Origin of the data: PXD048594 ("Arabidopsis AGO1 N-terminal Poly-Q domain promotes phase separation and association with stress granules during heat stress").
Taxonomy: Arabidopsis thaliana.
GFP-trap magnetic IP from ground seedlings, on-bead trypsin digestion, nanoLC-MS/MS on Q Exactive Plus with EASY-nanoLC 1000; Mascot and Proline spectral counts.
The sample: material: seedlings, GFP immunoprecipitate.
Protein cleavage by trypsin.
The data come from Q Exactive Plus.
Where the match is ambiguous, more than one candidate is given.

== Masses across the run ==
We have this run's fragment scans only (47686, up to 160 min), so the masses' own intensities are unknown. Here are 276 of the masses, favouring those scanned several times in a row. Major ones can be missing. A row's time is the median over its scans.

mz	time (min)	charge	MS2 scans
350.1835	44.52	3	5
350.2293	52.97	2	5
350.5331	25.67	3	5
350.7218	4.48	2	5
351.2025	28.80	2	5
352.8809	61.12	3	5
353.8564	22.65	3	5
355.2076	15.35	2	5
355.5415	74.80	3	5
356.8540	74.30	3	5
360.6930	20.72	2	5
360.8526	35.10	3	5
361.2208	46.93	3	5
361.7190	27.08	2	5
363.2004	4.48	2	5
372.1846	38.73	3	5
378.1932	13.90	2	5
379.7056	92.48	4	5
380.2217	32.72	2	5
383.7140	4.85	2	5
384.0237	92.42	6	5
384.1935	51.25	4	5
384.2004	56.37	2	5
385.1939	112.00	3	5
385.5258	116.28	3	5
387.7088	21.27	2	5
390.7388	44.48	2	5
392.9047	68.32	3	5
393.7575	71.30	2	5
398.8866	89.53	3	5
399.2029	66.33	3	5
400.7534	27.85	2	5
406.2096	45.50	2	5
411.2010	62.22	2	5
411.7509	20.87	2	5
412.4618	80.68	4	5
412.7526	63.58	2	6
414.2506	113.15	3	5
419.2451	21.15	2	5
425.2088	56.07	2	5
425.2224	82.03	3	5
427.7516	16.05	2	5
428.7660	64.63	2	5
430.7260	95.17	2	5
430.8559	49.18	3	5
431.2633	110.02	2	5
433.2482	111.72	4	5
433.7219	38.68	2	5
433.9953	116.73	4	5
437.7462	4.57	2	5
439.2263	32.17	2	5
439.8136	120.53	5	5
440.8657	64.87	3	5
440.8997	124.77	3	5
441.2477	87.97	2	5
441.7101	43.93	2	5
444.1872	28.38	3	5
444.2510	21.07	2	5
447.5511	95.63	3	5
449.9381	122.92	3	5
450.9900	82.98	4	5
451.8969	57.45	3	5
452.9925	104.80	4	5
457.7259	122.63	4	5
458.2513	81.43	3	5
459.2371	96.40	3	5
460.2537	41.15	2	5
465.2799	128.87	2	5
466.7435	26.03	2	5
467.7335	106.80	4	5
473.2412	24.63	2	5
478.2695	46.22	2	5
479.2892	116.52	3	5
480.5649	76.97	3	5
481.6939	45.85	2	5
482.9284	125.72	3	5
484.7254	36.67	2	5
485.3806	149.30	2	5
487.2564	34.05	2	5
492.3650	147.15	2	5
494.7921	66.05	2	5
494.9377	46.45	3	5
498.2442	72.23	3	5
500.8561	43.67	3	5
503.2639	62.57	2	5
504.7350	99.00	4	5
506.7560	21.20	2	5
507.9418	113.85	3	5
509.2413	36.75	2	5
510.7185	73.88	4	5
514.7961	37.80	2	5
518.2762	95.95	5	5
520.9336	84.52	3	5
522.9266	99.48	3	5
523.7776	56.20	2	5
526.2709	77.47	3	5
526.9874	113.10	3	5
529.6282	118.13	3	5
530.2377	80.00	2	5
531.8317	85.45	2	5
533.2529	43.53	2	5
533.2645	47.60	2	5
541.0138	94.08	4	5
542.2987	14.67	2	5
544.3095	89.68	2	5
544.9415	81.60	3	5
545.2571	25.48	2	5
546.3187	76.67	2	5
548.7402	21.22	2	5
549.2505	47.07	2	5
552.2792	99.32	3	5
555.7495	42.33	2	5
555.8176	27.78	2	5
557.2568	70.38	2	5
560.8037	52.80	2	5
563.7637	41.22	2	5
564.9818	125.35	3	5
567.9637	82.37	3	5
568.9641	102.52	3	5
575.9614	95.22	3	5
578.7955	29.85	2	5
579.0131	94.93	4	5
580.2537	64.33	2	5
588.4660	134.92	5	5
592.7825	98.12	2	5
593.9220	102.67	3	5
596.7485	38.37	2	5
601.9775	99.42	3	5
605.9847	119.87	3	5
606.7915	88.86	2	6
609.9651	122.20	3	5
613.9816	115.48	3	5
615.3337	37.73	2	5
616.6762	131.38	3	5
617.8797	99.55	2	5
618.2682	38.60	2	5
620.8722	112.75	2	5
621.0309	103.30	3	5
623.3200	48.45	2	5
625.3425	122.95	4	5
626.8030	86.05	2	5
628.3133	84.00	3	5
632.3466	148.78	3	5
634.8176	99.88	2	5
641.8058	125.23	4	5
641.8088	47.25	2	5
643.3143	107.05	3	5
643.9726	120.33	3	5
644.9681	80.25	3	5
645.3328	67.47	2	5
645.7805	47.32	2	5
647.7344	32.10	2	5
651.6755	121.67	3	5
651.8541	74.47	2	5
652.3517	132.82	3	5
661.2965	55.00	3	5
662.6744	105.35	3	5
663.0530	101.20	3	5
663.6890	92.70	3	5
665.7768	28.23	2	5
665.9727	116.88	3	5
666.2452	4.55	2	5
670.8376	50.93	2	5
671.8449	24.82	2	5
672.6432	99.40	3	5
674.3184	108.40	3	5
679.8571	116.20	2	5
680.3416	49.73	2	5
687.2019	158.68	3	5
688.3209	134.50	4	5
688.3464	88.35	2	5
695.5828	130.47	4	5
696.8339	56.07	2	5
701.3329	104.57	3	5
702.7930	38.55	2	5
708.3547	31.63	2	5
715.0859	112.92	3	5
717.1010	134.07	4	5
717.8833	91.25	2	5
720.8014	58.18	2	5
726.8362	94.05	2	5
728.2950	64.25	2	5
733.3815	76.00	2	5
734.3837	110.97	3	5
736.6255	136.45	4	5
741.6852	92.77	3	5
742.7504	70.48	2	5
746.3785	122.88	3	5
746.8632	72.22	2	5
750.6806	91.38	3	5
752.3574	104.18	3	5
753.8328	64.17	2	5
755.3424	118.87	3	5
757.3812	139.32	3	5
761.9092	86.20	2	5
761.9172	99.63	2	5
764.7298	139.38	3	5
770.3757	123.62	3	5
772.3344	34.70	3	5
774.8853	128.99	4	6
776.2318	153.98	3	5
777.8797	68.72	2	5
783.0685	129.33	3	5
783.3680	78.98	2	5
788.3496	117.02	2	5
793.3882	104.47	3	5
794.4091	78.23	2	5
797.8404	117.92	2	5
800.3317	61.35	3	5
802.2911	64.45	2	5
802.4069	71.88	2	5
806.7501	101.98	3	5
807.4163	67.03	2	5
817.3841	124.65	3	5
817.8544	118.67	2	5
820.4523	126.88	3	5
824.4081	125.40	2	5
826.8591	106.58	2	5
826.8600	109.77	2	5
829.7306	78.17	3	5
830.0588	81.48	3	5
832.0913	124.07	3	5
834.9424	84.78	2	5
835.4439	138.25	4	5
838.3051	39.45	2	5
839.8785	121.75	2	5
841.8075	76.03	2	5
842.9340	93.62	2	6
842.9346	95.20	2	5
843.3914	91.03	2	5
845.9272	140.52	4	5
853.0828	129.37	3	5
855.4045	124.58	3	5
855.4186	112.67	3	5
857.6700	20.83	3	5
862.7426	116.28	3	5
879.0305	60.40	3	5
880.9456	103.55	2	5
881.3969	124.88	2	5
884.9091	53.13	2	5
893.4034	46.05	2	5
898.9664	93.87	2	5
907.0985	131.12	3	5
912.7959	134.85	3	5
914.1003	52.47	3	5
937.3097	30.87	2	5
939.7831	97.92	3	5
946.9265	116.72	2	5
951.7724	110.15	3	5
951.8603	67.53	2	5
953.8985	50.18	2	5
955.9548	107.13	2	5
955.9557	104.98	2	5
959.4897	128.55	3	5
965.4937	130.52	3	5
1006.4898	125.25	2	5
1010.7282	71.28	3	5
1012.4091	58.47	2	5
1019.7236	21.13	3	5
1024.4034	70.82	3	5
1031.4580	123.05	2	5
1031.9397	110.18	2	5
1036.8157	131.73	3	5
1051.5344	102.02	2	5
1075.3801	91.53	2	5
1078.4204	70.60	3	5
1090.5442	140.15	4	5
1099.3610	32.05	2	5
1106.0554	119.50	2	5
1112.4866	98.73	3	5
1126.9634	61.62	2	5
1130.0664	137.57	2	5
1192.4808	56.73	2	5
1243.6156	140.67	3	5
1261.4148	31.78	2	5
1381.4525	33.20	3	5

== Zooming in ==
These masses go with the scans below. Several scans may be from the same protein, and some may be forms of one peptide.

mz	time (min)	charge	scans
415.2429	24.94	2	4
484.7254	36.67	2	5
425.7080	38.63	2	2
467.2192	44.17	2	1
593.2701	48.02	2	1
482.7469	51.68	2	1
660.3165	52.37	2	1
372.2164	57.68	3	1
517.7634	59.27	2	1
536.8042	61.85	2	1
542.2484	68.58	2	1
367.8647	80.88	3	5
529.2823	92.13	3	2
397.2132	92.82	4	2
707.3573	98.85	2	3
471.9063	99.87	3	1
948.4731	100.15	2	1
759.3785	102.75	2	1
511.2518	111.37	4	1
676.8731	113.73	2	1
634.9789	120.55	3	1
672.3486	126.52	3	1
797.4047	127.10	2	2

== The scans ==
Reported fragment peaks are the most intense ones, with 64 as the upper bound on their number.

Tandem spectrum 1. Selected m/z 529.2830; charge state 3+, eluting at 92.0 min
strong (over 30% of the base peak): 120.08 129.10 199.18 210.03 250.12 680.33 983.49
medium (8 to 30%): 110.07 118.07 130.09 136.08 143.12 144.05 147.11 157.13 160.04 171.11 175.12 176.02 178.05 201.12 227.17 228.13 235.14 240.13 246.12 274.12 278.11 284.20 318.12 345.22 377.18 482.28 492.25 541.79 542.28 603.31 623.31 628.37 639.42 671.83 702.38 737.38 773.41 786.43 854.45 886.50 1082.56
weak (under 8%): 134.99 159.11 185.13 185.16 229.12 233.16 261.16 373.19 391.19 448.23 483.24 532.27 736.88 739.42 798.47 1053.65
Explained peaks:
175.12  y1 +R
345.22  y3 +GI
482.28  y4 +H
739.42  y6 +EK
854.45  y7 +D
983.49  y8 +E
492.25  y8(2+)
1082.56  y9 +V
541.79  y9(2+)
623.31  y10(2+) +Y
680.33  y11(2+) +N
736.88  y12(2+) +I
227.17  b2 +II
483.24  y8-18(2+)
671.83  y11-17(2+)
199.18  a2
377.18  int(NYV)
391.19  int(INY)
110.07  imm(H)
136.08  imm(Y)
Peptide: IINYVEDEKHGIR
Estimated confidence: almost certain

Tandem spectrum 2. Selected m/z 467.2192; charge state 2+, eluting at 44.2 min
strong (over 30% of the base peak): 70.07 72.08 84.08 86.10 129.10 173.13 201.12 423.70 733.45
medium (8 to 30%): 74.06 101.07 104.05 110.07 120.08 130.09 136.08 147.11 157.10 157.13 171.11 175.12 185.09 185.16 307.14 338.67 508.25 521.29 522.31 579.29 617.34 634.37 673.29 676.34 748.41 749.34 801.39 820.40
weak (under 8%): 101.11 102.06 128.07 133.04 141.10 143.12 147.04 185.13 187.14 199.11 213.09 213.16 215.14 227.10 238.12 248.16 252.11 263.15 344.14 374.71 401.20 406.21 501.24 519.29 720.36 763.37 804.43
Explained peaks:
147.11  y1 +K
307.14  y2 +C[Carbamidomethyl]
406.21  y3 +V
519.29  y4 +I
749.34  y6 +DD
423.70  y7(2+) +P
185.09  b2 +SP
129.10  y1-18
130.09  y1-17
157.10  a2
344.14  int(DDI)
70.07  imm(P)
72.08  imm(V)
84.08  imm(K-17)
86.10  imm(L/I)
101.11  imm(K)
133.04  imm(C(cam))
Peptide: SPDDIVC[Carbamidomethyl]K
Estimated confidence: almost certain

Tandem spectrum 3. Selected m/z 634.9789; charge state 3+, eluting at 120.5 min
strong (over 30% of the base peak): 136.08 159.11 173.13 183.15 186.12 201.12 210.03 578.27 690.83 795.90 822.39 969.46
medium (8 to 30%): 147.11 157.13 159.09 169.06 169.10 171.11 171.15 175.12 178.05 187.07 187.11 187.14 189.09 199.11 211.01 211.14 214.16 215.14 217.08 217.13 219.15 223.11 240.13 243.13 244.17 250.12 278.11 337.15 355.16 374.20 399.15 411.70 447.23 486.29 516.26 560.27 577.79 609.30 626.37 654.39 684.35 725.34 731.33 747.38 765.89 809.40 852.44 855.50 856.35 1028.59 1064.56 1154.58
Explained peaks:
175.12  y1 +R
447.23  y4 +ANS
578.27  y5 +M
725.34  y6 +F
822.39  y7 +P
411.70  y7(2+)
969.46  y8 +F
1154.58  y10 +GK
577.79  y10(2+)
684.35  y12(2+) +NV
765.89  y13(2+) +Y
809.40  y14(2+) +S
187.07  b2 +EG
169.06  b2-18
355.16  b4-18
731.33  b7-18
136.08  imm(Y)
Peptide: EGVSYNVGKFPFMANSR
Estimated confidence: almost certain

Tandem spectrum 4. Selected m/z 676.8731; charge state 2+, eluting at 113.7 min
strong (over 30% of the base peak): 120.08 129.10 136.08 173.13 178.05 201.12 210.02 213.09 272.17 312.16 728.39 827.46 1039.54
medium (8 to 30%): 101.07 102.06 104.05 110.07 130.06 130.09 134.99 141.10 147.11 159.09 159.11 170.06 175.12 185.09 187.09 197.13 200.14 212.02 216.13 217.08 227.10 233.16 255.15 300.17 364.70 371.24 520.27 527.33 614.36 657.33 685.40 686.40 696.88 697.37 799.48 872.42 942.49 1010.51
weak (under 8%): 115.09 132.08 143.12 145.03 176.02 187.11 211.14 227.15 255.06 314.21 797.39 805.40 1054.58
Explained peaks:
175.12  y1 +R
728.39  y6
364.70  y6(2+)
827.46  y7 +V
942.49  y8 +D
1039.54  y9 +P
520.27  y9(2+)
201.12  b2 +SL
314.21  b3 +L
173.13  a2
312.16  int(PDV)
102.06  imm(E)
Peptide: SLLPDVPVEVER
Estimated confidence: almost certain

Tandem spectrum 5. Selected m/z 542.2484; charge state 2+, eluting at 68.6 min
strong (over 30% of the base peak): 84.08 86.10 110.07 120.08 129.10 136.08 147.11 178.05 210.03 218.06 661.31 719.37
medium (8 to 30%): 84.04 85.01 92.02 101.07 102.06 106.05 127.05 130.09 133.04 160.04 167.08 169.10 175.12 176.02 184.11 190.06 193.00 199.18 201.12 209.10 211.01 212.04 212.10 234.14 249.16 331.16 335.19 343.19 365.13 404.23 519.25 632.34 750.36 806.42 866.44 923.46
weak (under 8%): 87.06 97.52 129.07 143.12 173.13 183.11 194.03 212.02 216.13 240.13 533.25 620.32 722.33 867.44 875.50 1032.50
Explained peaks:
175.12  y1 +R
404.23  y3 +QT
519.25  y4 +D
632.34  y5 +I
719.37  y6 +S
866.44  y7 +F
923.46  y8 +G
218.06  b2 +C[Carbamidomethyl]G
365.13  b3 +F
133.04  a1
190.06  a2
533.25  prec-18(2+)
84.04  imm(Q-17)
86.10  imm(L/I)
101.07  imm(Q)
120.08  imm(F)
Peptide: C[Carbamidomethyl]GFSIDQTR
Estimated confidence: almost certain

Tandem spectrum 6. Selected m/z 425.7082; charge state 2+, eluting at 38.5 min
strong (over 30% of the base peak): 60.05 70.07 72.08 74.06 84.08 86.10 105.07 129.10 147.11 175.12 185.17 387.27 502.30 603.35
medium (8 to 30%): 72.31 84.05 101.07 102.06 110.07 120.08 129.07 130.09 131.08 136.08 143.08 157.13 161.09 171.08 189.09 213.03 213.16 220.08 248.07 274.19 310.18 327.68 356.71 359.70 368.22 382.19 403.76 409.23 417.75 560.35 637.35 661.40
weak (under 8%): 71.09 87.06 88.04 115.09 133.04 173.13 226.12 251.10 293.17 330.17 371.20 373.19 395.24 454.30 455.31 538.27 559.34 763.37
Explained peaks:
175.12  y1 +R
274.19  y2 +V
387.27  y3 +L
502.30  y4 +D
603.35  y5 +T
763.37  y6 +C[Carbamidomethyl]
382.19  y6(2+)
248.07  b2 +SC[Carbamidomethyl]
293.17  y5-18(2+)
373.19  y6-18(2+)
60.05  a1
220.08  a2
330.17  int(TDL)
72.08  imm(V)
74.06  imm(T)
86.10  imm(L/I)
88.04  imm(D)
133.04  imm(C(cam))
Peptide: SC[Carbamidomethyl]TDLVR
Estimated confidence: almost certain

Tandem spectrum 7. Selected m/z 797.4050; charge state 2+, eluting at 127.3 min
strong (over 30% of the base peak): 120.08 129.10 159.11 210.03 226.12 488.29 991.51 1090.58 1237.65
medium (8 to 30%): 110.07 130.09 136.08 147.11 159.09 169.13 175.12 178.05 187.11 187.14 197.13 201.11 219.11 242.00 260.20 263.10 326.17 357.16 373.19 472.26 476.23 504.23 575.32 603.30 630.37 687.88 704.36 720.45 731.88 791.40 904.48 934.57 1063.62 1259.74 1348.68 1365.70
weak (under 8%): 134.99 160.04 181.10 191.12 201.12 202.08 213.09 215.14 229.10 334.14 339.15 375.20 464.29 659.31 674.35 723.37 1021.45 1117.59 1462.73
Explained peaks:
147.11  y1 +K
260.20  y2 +L
488.29  y4 +PM
575.32  y5 +S
704.36  y6 +E
791.40  y7 +S
904.48  y8 +L
991.51  y9 +S
1090.58  y10 +V
1237.65  y11 +F
1365.70  y12 +Q
731.88  y13(2+) +P
229.10  b2 +MP
357.16  b3 +Q
504.23  b4 +F
603.30  b5 +V
129.10  y1-18
130.09  y1-17
1348.68  y12-17
674.35  y12-18(2+)
723.37  y13-17(2+)
339.15  b3-18
201.11  a2
476.23  a4
159.11  int(VS-28)
187.11  int(VS)
201.12  int(SL)
226.12  int(PQ)
373.19  int(PQF)
375.20  int(QFV)
472.26  int(PQFV)
120.08  imm(F)
Peptide: MPQFVSLSESPMLK
Estimated confidence: almost certain

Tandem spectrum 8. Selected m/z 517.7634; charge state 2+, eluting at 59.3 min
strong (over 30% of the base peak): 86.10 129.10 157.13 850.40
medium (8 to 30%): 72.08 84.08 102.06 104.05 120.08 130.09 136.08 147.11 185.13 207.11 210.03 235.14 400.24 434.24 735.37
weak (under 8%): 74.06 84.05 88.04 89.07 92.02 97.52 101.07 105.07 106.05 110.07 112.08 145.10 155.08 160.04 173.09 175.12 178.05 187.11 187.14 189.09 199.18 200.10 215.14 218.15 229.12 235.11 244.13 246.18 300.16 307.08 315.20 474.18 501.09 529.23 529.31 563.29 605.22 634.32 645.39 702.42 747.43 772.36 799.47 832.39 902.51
Explained peaks:
147.11  y1 +K
246.18  y2 +V
434.24  y4 +GM
563.29  y5 +E
634.32  y6 +A
735.37  y7 +T
850.40  y8 +D
185.13  b2 +AI
300.16  b3 +D
129.10  y1-18
130.09  y1-17
832.39  y8-18
157.13  a2
145.10  int(TA-28)
155.08  int(TA-18)
173.09  int(TA)
229.12  int(ID)
72.08  imm(V)
74.06  imm(T)
84.05  imm(E-18)
84.08  imm(K-17)
86.10  imm(L/I)
88.04  imm(D)
102.06  imm(E)
104.05  imm(M)
Peptide: AIDTAEGMVK
Estimated confidence: almost certain

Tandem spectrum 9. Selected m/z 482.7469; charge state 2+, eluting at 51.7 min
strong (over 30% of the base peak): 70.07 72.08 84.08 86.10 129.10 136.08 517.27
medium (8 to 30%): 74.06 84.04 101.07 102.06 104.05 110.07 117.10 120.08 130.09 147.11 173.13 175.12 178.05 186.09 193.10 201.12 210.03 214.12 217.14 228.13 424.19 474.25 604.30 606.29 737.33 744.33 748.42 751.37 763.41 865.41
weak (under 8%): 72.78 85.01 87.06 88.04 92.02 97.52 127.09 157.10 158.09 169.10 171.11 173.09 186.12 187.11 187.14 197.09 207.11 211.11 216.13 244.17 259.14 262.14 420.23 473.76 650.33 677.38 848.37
Explained peaks:
175.12  y1 +R
420.23  y4 +SSA
517.27  y5 +P
259.14  y5(2+)
604.30  y6 +S
751.37  y7 +F
865.41  y8 +N
214.12  b2 +VN
158.09  y1-17
197.09  b2-17
186.12  a2
70.07  imm(P)
72.08  imm(V)
87.06  imm(N)
120.08  imm(F)
Peptide: VNFSPSSAR
Estimated confidence: almost certain

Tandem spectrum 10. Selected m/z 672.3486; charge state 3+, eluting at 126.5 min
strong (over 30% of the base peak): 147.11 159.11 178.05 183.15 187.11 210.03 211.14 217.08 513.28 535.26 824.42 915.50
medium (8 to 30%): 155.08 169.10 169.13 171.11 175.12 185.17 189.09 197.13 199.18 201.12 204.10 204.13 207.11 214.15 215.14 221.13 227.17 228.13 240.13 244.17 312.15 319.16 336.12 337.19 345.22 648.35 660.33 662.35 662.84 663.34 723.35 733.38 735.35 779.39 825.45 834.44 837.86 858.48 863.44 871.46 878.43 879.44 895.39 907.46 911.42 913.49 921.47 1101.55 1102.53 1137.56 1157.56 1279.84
Explained peaks:
175.12  y1 +R
535.26  y4 +VC[Carbamidomethyl]T
648.35  y5 +L
858.48  y7 +PI
915.50  y8 +G
513.28  b5
824.42  b8 +PVD
1157.56  b11 +FEG
921.47  y17-17(2+)
Peptide: RGEAVPVDFEGPILVC[Carbamidomethyl]TR
Estimated confidence: highly likely

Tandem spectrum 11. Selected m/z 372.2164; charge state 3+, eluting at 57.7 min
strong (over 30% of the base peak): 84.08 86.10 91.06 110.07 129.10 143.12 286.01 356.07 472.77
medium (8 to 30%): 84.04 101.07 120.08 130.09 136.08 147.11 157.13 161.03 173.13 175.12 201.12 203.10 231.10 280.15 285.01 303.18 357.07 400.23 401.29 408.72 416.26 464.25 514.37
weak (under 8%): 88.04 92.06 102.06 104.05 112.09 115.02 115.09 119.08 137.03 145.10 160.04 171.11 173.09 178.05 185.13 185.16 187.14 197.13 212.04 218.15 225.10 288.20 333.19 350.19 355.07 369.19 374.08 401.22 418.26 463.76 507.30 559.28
Explained peaks:
175.12  y1 +R
303.18  y2 +Q
416.26  y3 +I
408.72  y6(2+) +RED
472.77  y7(2+) +K
171.11  b2 +GL
350.19  b6(2+)
463.76  y7-18(2+)
464.25  y7-17(2+)
143.12  a2
84.04  imm(E-18)
84.08  imm(K-17)
86.10  imm(L/I)
88.04  imm(D)
101.07  imm(Q)
102.06  imm(E)
112.09  imm(R-17)
Peptide: GLKREDIQR
Estimated confidence: almost certain

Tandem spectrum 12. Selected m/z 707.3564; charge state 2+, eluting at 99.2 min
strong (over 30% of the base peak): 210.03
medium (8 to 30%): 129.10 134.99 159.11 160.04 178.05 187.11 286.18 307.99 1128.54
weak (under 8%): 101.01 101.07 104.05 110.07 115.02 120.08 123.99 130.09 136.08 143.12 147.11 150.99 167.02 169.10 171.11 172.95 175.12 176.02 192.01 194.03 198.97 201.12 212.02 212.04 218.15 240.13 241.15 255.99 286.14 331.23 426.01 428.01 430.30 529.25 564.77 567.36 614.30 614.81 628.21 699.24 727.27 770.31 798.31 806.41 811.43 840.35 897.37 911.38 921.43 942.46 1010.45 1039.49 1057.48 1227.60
Explained peaks:
218.15  y2 +KA
331.23  y3 +L
430.30  y4 +V
567.36  y5 +H
811.43  y7 +DE
942.46  y8 +M
1057.48  y9 +D
529.25  y9(2+)
1128.54  y10 +A
564.77  y10(2+)
1227.60  y11 +V
614.30  y11(2+)
187.11  b2 +SV
286.18  b3 +V
201.12  y2-17
1039.49  y9-18
169.10  b2-18
159.11  a2
286.14  int(VAD)
104.05  imm(M)
110.07  imm(H)
Peptide: SVVADMDEHVLKA
Estimated confidence: almost certain

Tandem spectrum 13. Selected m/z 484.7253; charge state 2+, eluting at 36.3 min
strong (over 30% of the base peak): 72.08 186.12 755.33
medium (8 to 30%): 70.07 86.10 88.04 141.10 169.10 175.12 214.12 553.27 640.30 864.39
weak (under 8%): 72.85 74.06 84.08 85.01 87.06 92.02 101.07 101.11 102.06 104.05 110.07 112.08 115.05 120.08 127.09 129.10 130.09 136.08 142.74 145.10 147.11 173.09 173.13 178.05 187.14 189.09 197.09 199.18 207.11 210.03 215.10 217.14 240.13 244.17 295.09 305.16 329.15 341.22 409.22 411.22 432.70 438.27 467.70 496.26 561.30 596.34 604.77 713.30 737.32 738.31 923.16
Explained peaks:
175.12  y1 +R
409.22  y3 +SF
496.26  y4 +S
553.27  y5 +G
640.30  y6 +S
755.33  y7 +D
214.12  b2 +NV
329.15  b3 +D
305.16  y2-17
737.32  y7-18
738.31  y7-17
197.09  b2-17
87.06  a1
186.12  a2
215.10  int(VD)
72.08  imm(V)
88.04  imm(D)
120.08  imm(F)
Peptide: NVDSGSSFR
Estimated confidence: almost certain

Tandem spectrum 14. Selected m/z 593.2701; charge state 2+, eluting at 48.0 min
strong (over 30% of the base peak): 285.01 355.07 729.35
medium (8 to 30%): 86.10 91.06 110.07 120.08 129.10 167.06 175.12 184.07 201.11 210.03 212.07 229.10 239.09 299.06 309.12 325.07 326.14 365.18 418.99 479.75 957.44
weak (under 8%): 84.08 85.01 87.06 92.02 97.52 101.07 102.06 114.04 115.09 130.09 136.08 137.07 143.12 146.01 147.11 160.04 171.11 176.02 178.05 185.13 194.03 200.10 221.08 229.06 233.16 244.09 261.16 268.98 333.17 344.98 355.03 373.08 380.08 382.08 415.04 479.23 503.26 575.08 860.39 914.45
Explained peaks:
175.12  y1 +R
503.26  y5
729.35  y7 +PE
365.18  y7(2+)
860.39  y8 +M
957.44  y9 +P
479.23  y9(2+)
229.10  b2 +NN
326.14  b3 +P
212.07  b2-17
309.12  b3-17
87.06  a1
244.09  int(EGG)
102.06  imm(E)
Peptide: NNPMPEGGVDR
Estimated confidence: almost certain

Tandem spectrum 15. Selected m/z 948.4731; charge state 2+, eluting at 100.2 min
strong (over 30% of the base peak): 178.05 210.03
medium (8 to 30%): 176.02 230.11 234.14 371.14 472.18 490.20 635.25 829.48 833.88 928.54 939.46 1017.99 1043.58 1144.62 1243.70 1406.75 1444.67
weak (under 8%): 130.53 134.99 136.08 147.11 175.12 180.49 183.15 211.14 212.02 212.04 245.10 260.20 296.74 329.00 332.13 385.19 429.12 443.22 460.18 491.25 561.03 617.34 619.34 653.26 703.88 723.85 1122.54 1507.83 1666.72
Explained peaks:
147.11  y1 +K
491.25  y5
619.34  y6 +K
829.48  y8 +PL
928.54  y9 +V
1043.58  y10 +D
1144.62  y11 +T
1243.70  y12 +V
1406.75  y13 +Y
703.88  y13(2+)
245.10  b2 +[Acetyl]-AM
332.13  b3 +S
490.20  b5 +GT
653.26  b6 +Y
371.14  b4-18
472.18  b5-18
635.25  b6-18
939.46  prec-18(2+)
183.15  int(PL-28)
211.14  int(PL)
136.08  imm(Y)
Peptide: [Acetyl]-AMSGTYVTDVPLKGSAEK
Estimated confidence: almost certain

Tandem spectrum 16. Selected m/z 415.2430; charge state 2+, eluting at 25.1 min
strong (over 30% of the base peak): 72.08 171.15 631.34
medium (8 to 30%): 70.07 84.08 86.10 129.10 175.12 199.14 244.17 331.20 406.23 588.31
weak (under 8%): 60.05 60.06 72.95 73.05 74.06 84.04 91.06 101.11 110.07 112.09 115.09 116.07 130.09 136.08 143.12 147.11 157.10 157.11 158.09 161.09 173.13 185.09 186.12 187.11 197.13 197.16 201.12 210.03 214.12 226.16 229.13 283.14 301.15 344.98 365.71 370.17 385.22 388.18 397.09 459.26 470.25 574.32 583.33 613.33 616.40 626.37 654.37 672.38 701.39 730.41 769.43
Explained peaks:
147.11  y1 +K
244.17  y2 +P
331.20  y3 +S
574.32  y6 +GSV
631.34  y7 +G
730.41  y8 +V
365.71  y8(2+)
199.14  b2 +VV
129.10  y1-18
130.09  y1-17
226.16  y2-18
613.33  y7-18
171.15  a2
157.10  int(VG)
185.09  int(SP)
187.11  int(SV)
214.12  int(VGG)
301.15  int(VGGS)
60.05  imm(S)
70.07  imm(P)
72.08  imm(V)
84.08  imm(K-17)
101.11  imm(K)
Peptide: VVGGSVSPK
Estimated confidence: almost certain

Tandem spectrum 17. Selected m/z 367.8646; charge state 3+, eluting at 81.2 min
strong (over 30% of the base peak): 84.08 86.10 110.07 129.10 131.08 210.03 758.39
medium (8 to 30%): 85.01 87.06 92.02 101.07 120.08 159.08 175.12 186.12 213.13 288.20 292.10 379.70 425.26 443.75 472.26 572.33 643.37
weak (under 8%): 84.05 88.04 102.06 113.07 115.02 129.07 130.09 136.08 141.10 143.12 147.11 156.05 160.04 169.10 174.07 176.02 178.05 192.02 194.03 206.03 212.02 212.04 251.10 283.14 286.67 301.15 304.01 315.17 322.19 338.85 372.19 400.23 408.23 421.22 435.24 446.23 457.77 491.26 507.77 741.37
Explained peaks:
175.12  y1 +R
288.20  y2 +L
425.26  y3 +H
213.13  y3(2+)
572.33  y4 +F
286.67  y4(2+)
643.37  y5 +A
322.19  y5(2+)
758.39  y6 +D
379.70  y6(2+)
443.75  y7(2+) +K
472.26  y8(2+) +G
315.17  y8(3+)
507.77  y9(2+) +A
338.85  y9(3+)
159.08  b2 +SA
408.23  y3-17
741.37  y6-17
435.24  y7-17(2+)
131.08  a2
101.07  int(AG-28)
129.07  int(AG)
186.12  int(GK)
301.15  int(GKD)
372.19  int(AGKD)
84.08  imm(K-17)
86.10  imm(L/I)
88.04  imm(D)
110.07  imm(H)
120.08  imm(F)
Peptide: SAGKDAFHLR
Estimated confidence: almost certain

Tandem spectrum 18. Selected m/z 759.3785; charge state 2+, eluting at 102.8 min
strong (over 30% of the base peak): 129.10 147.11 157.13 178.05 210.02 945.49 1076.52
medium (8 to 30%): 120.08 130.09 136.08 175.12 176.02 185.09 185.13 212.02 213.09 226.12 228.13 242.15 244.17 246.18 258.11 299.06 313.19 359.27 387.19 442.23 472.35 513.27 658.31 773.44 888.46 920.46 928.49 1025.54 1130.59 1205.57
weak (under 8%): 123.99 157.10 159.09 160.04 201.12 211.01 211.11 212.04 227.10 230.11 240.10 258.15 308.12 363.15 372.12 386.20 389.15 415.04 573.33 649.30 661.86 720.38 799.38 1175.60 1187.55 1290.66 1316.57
Explained peaks:
147.11  y1 +K
246.18  y2 +V
359.27  y3 +L
472.35  y4 +L
773.44  y7 +GED
888.46  y8 +N[Deamidated]
945.49  y9 +G
1076.52  y10 +M
1205.57  y11 +E
185.13  b2 +AL
313.19  b3 +Q
442.23  b4 +E
129.10  y1-18
130.09  y1-17
1187.55  y11-18
658.31  y12-18(2+)
157.13  a2
389.15  int(QEM)
Peptide: ALQEMGN[Deamidated]GEDLLVK
Estimated confidence: almost certain

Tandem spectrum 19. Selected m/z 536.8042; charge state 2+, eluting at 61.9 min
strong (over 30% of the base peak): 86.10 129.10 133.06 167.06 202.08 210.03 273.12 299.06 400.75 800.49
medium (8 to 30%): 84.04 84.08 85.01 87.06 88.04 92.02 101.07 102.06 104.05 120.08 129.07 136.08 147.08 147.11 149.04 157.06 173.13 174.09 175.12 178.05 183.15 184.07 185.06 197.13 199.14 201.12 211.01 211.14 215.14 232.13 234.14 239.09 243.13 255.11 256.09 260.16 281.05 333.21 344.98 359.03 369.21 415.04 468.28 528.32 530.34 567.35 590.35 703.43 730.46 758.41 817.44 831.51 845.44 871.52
Explained peaks:
147.11  y1 +K
234.14  y2 +S
333.21  y3 +V
590.35  y6 +SAV
703.43  y7 +L
800.49  y8 +P
400.75  y8(2+)
871.52  y9 +A
202.08  b2 +NS
273.12  b3 +A
129.10  y1-18
184.07  b2-18
185.06  b2-17
255.11  b3-18
256.09  b3-17
87.06  a1
174.09  a2
369.21  int(SAPL)
468.28  int(PLSAV)
84.08  imm(K-17)
86.10  imm(L/I)
Peptide: NSAPLSAVVSK
Estimated confidence: almost certain

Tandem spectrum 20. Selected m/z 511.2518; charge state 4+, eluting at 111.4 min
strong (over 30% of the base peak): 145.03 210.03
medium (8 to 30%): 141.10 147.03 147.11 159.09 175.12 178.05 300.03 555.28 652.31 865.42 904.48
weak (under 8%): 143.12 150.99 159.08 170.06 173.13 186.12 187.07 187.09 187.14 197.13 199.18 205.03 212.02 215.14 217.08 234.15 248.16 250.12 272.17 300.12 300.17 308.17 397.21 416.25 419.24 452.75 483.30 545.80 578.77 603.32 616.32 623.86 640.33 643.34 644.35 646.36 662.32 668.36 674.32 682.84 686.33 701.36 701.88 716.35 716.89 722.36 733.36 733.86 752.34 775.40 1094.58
Explained peaks:
175.12  y1 +R
904.48  y7
452.75  y7(2+)
682.84  y11(2+)
733.36  y12(2+) +T
300.17  b2 +IW
674.32  y11-17(2+)
272.17  a2
159.09  imm(W)
733.86  y12(2+) 13C
Peptide: IWNYTC[Carbamidomethyl]DGKPEVFKER
Estimated confidence: highly likely

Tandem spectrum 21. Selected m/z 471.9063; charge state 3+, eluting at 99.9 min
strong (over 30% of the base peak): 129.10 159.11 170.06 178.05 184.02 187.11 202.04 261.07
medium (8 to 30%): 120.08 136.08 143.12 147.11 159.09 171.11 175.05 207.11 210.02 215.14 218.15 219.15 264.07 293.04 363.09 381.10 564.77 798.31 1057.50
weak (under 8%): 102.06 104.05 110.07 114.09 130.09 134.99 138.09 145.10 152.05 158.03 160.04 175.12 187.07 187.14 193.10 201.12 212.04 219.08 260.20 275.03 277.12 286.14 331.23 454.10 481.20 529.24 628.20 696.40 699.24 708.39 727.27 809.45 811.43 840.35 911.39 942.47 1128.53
The same neutral mass as scan 12, at another charge. Recurring here: that scan's b2, y2, y3, y7, y8, y9, y10 and y10(2+).
Explained peaks:
218.15  y2 +KA
331.23  y3 +L
696.40  y6 +EHV
811.43  y7 +D
942.47  y8 +M
1057.50  y9 +D
1128.53  y10 +A
564.77  y10(2+)
187.11  b2 +SV
201.12  y2-17
159.11  a2
286.14  int(VAD)
481.20  int(DEHV)
102.06  imm(E)
104.05  imm(M)
110.07  imm(H)
Peptide: SVVADMDEHVLKA
Estimated confidence: almost certain

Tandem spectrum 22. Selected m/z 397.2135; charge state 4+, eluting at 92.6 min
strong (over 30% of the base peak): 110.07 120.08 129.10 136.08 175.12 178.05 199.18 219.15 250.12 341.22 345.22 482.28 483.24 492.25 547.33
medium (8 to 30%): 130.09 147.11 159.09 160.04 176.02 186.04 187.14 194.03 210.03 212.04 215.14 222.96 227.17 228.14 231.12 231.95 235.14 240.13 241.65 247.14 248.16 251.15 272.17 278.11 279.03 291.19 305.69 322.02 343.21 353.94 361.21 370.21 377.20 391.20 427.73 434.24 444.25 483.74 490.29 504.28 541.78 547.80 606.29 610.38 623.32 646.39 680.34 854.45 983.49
The same neutral mass as scan 1, at another charge. Recurring here: scan 1's y3, y4, y7, y8, y8(2+), y9(2+), y10(2+) and y11(2+).
Explained peaks:
175.12  y1 +R
345.22  y3 +GI
482.28  y4 +H
241.65  y4(2+)
610.38  y5 +K
305.69  y5(2+)
370.21  y6(2+) +E
247.14  y6(3+)
854.45  y7 +D
427.73  y7(2+)
983.49  y8 +E
492.25  y8(2+)
541.78  y9(2+) +V
623.32  y10(2+) +Y
680.34  y11(2+) +N
227.17  b2 +II
341.22  b3 +N
504.28  b4 +Y
361.21  y6-18(2+)
199.18  a2
228.14  int(IN)
250.12  int(NY-28)
278.11  int(NY)
391.20  int(INY)
110.07  imm(H)
136.08  imm(Y)
Peptide: IINYVEDEKHGIR
Estimated confidence: almost certain

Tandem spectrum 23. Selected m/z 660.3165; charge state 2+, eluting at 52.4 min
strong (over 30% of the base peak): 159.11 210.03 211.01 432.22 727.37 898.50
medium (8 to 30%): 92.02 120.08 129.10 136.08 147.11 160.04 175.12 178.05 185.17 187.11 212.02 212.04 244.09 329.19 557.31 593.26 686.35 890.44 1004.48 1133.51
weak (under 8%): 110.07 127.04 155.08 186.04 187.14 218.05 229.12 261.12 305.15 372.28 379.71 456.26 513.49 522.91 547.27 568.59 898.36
Explained peaks:
175.12  y1 +R
456.26  y4 +PSP
727.37  y7 +PSS
890.44  y8 +Y
1004.48  y9 +N
1133.51  y10 +E
187.11  b2 +SV
593.26  b5 +ENY
159.11  a2
136.08  imm(Y)
Peptide: SVENYPSSPSPR
Estimated confidence: almost certain

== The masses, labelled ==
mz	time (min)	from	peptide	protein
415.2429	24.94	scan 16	VVGGSVSPK	rRNA methyltransferase 1, mitochondrial (Q8W497)
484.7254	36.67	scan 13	NVDSGSSFR	RH26
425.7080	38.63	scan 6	SC[Carbamidomethyl]TDLVR	rRNA methyltransferase 1, mitochondrial (Q8W497)
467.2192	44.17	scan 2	SPDDIVC[Carbamidomethyl]K	MLP329
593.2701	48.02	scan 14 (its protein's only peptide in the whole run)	NNPMPEGGVDR	ML4 (rests on one peptide)
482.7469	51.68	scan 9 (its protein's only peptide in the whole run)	VNFSPSSAR	MED14 (rests on one peptide)
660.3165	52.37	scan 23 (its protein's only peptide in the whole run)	SVENYPSSPSPR	MLO2 (rests on one peptide)
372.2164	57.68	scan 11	GLKREDIQR	TUFA
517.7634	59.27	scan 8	AIDTAEGMVK	LPD2
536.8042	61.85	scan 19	NSAPLSAVVSK	rRNA methyltransferase 1, mitochondrial (Q8W497)
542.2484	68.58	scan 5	C[Carbamidomethyl]GFSIDQTR	MTERF4
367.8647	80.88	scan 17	SAGKDAFHLR	RPL10A (or a close relative)
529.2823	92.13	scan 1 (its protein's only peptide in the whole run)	IINYVEDEKHGIR	TIC100 (rests on one peptide)
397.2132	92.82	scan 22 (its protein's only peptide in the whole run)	IINYVEDEKHGIR	TIC100 (rests on one peptide)
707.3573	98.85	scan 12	SVVADMDEHVLKA	MLP329
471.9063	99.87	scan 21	SVVADMDEHVLKA	MLP329
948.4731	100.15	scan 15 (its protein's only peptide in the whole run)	[Acetyl]-AMSGTYVTDVPLKGSAEK	hypothetical protein (A0A178WI56) (rests on one peptide)
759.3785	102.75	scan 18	ALQEMGN[Deamidated]GEDLLVK	hypothetical protein (A0A7G2DTK3)
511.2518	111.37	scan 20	IWNYTC[Carbamidomethyl]DGKPEVFKER	MLP329 (or a close relative)
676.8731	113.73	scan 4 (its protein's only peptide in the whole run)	SLLPDVPVEVER	hypothetical protein (A0A178WMK6) (rests on one peptide)
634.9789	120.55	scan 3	EGVSYNVGKFPFMANSR	LPD2
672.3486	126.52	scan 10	RGEAVPVDFEGPILVC[Carbamidomethyl]TR	hypothetical protein (A0A7G2DTK3)
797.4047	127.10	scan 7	MPQFVSLSESPMLK	MTERF4

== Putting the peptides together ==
- Scans 2, 12, 20 and 21: 3 peptides of MLP-like protein 329 (MLP329, Q9ZVF2). These scans cover residues 57-72, 108-115 and 139-151 of its 151 residues. 1 of the peptides could also come from a close relative.
- Scans 3 and 8: 2 peptides of Dihydrolipoyl dehydrogenase 2, mitochondrial (LPD2, Q9M5K2). These scans cover residues 411-427 and 430-439 of its 507 residues.
- Scans 5 and 7: 2 peptides of Transcription termination factor MTERF4, chloroplastic (MTERF4, Q9ZT96). These scans cover residues 384-397 and 405-413 of its 541 residues.
- Scans 6, 16 and 19: 3 peptides of rRNA methyltransferase 1, mitochondrial (At2g19870, Q8W497). These scans cover residues 452-462, 493-501 and 532-538 of its 589 residues.
- Scans 10 and 18: 2 peptides of hypothetical protein (AT9943_LOCUS1391, A0A7G2DTK3). These scans cover residues 68-99 of its 404 residues.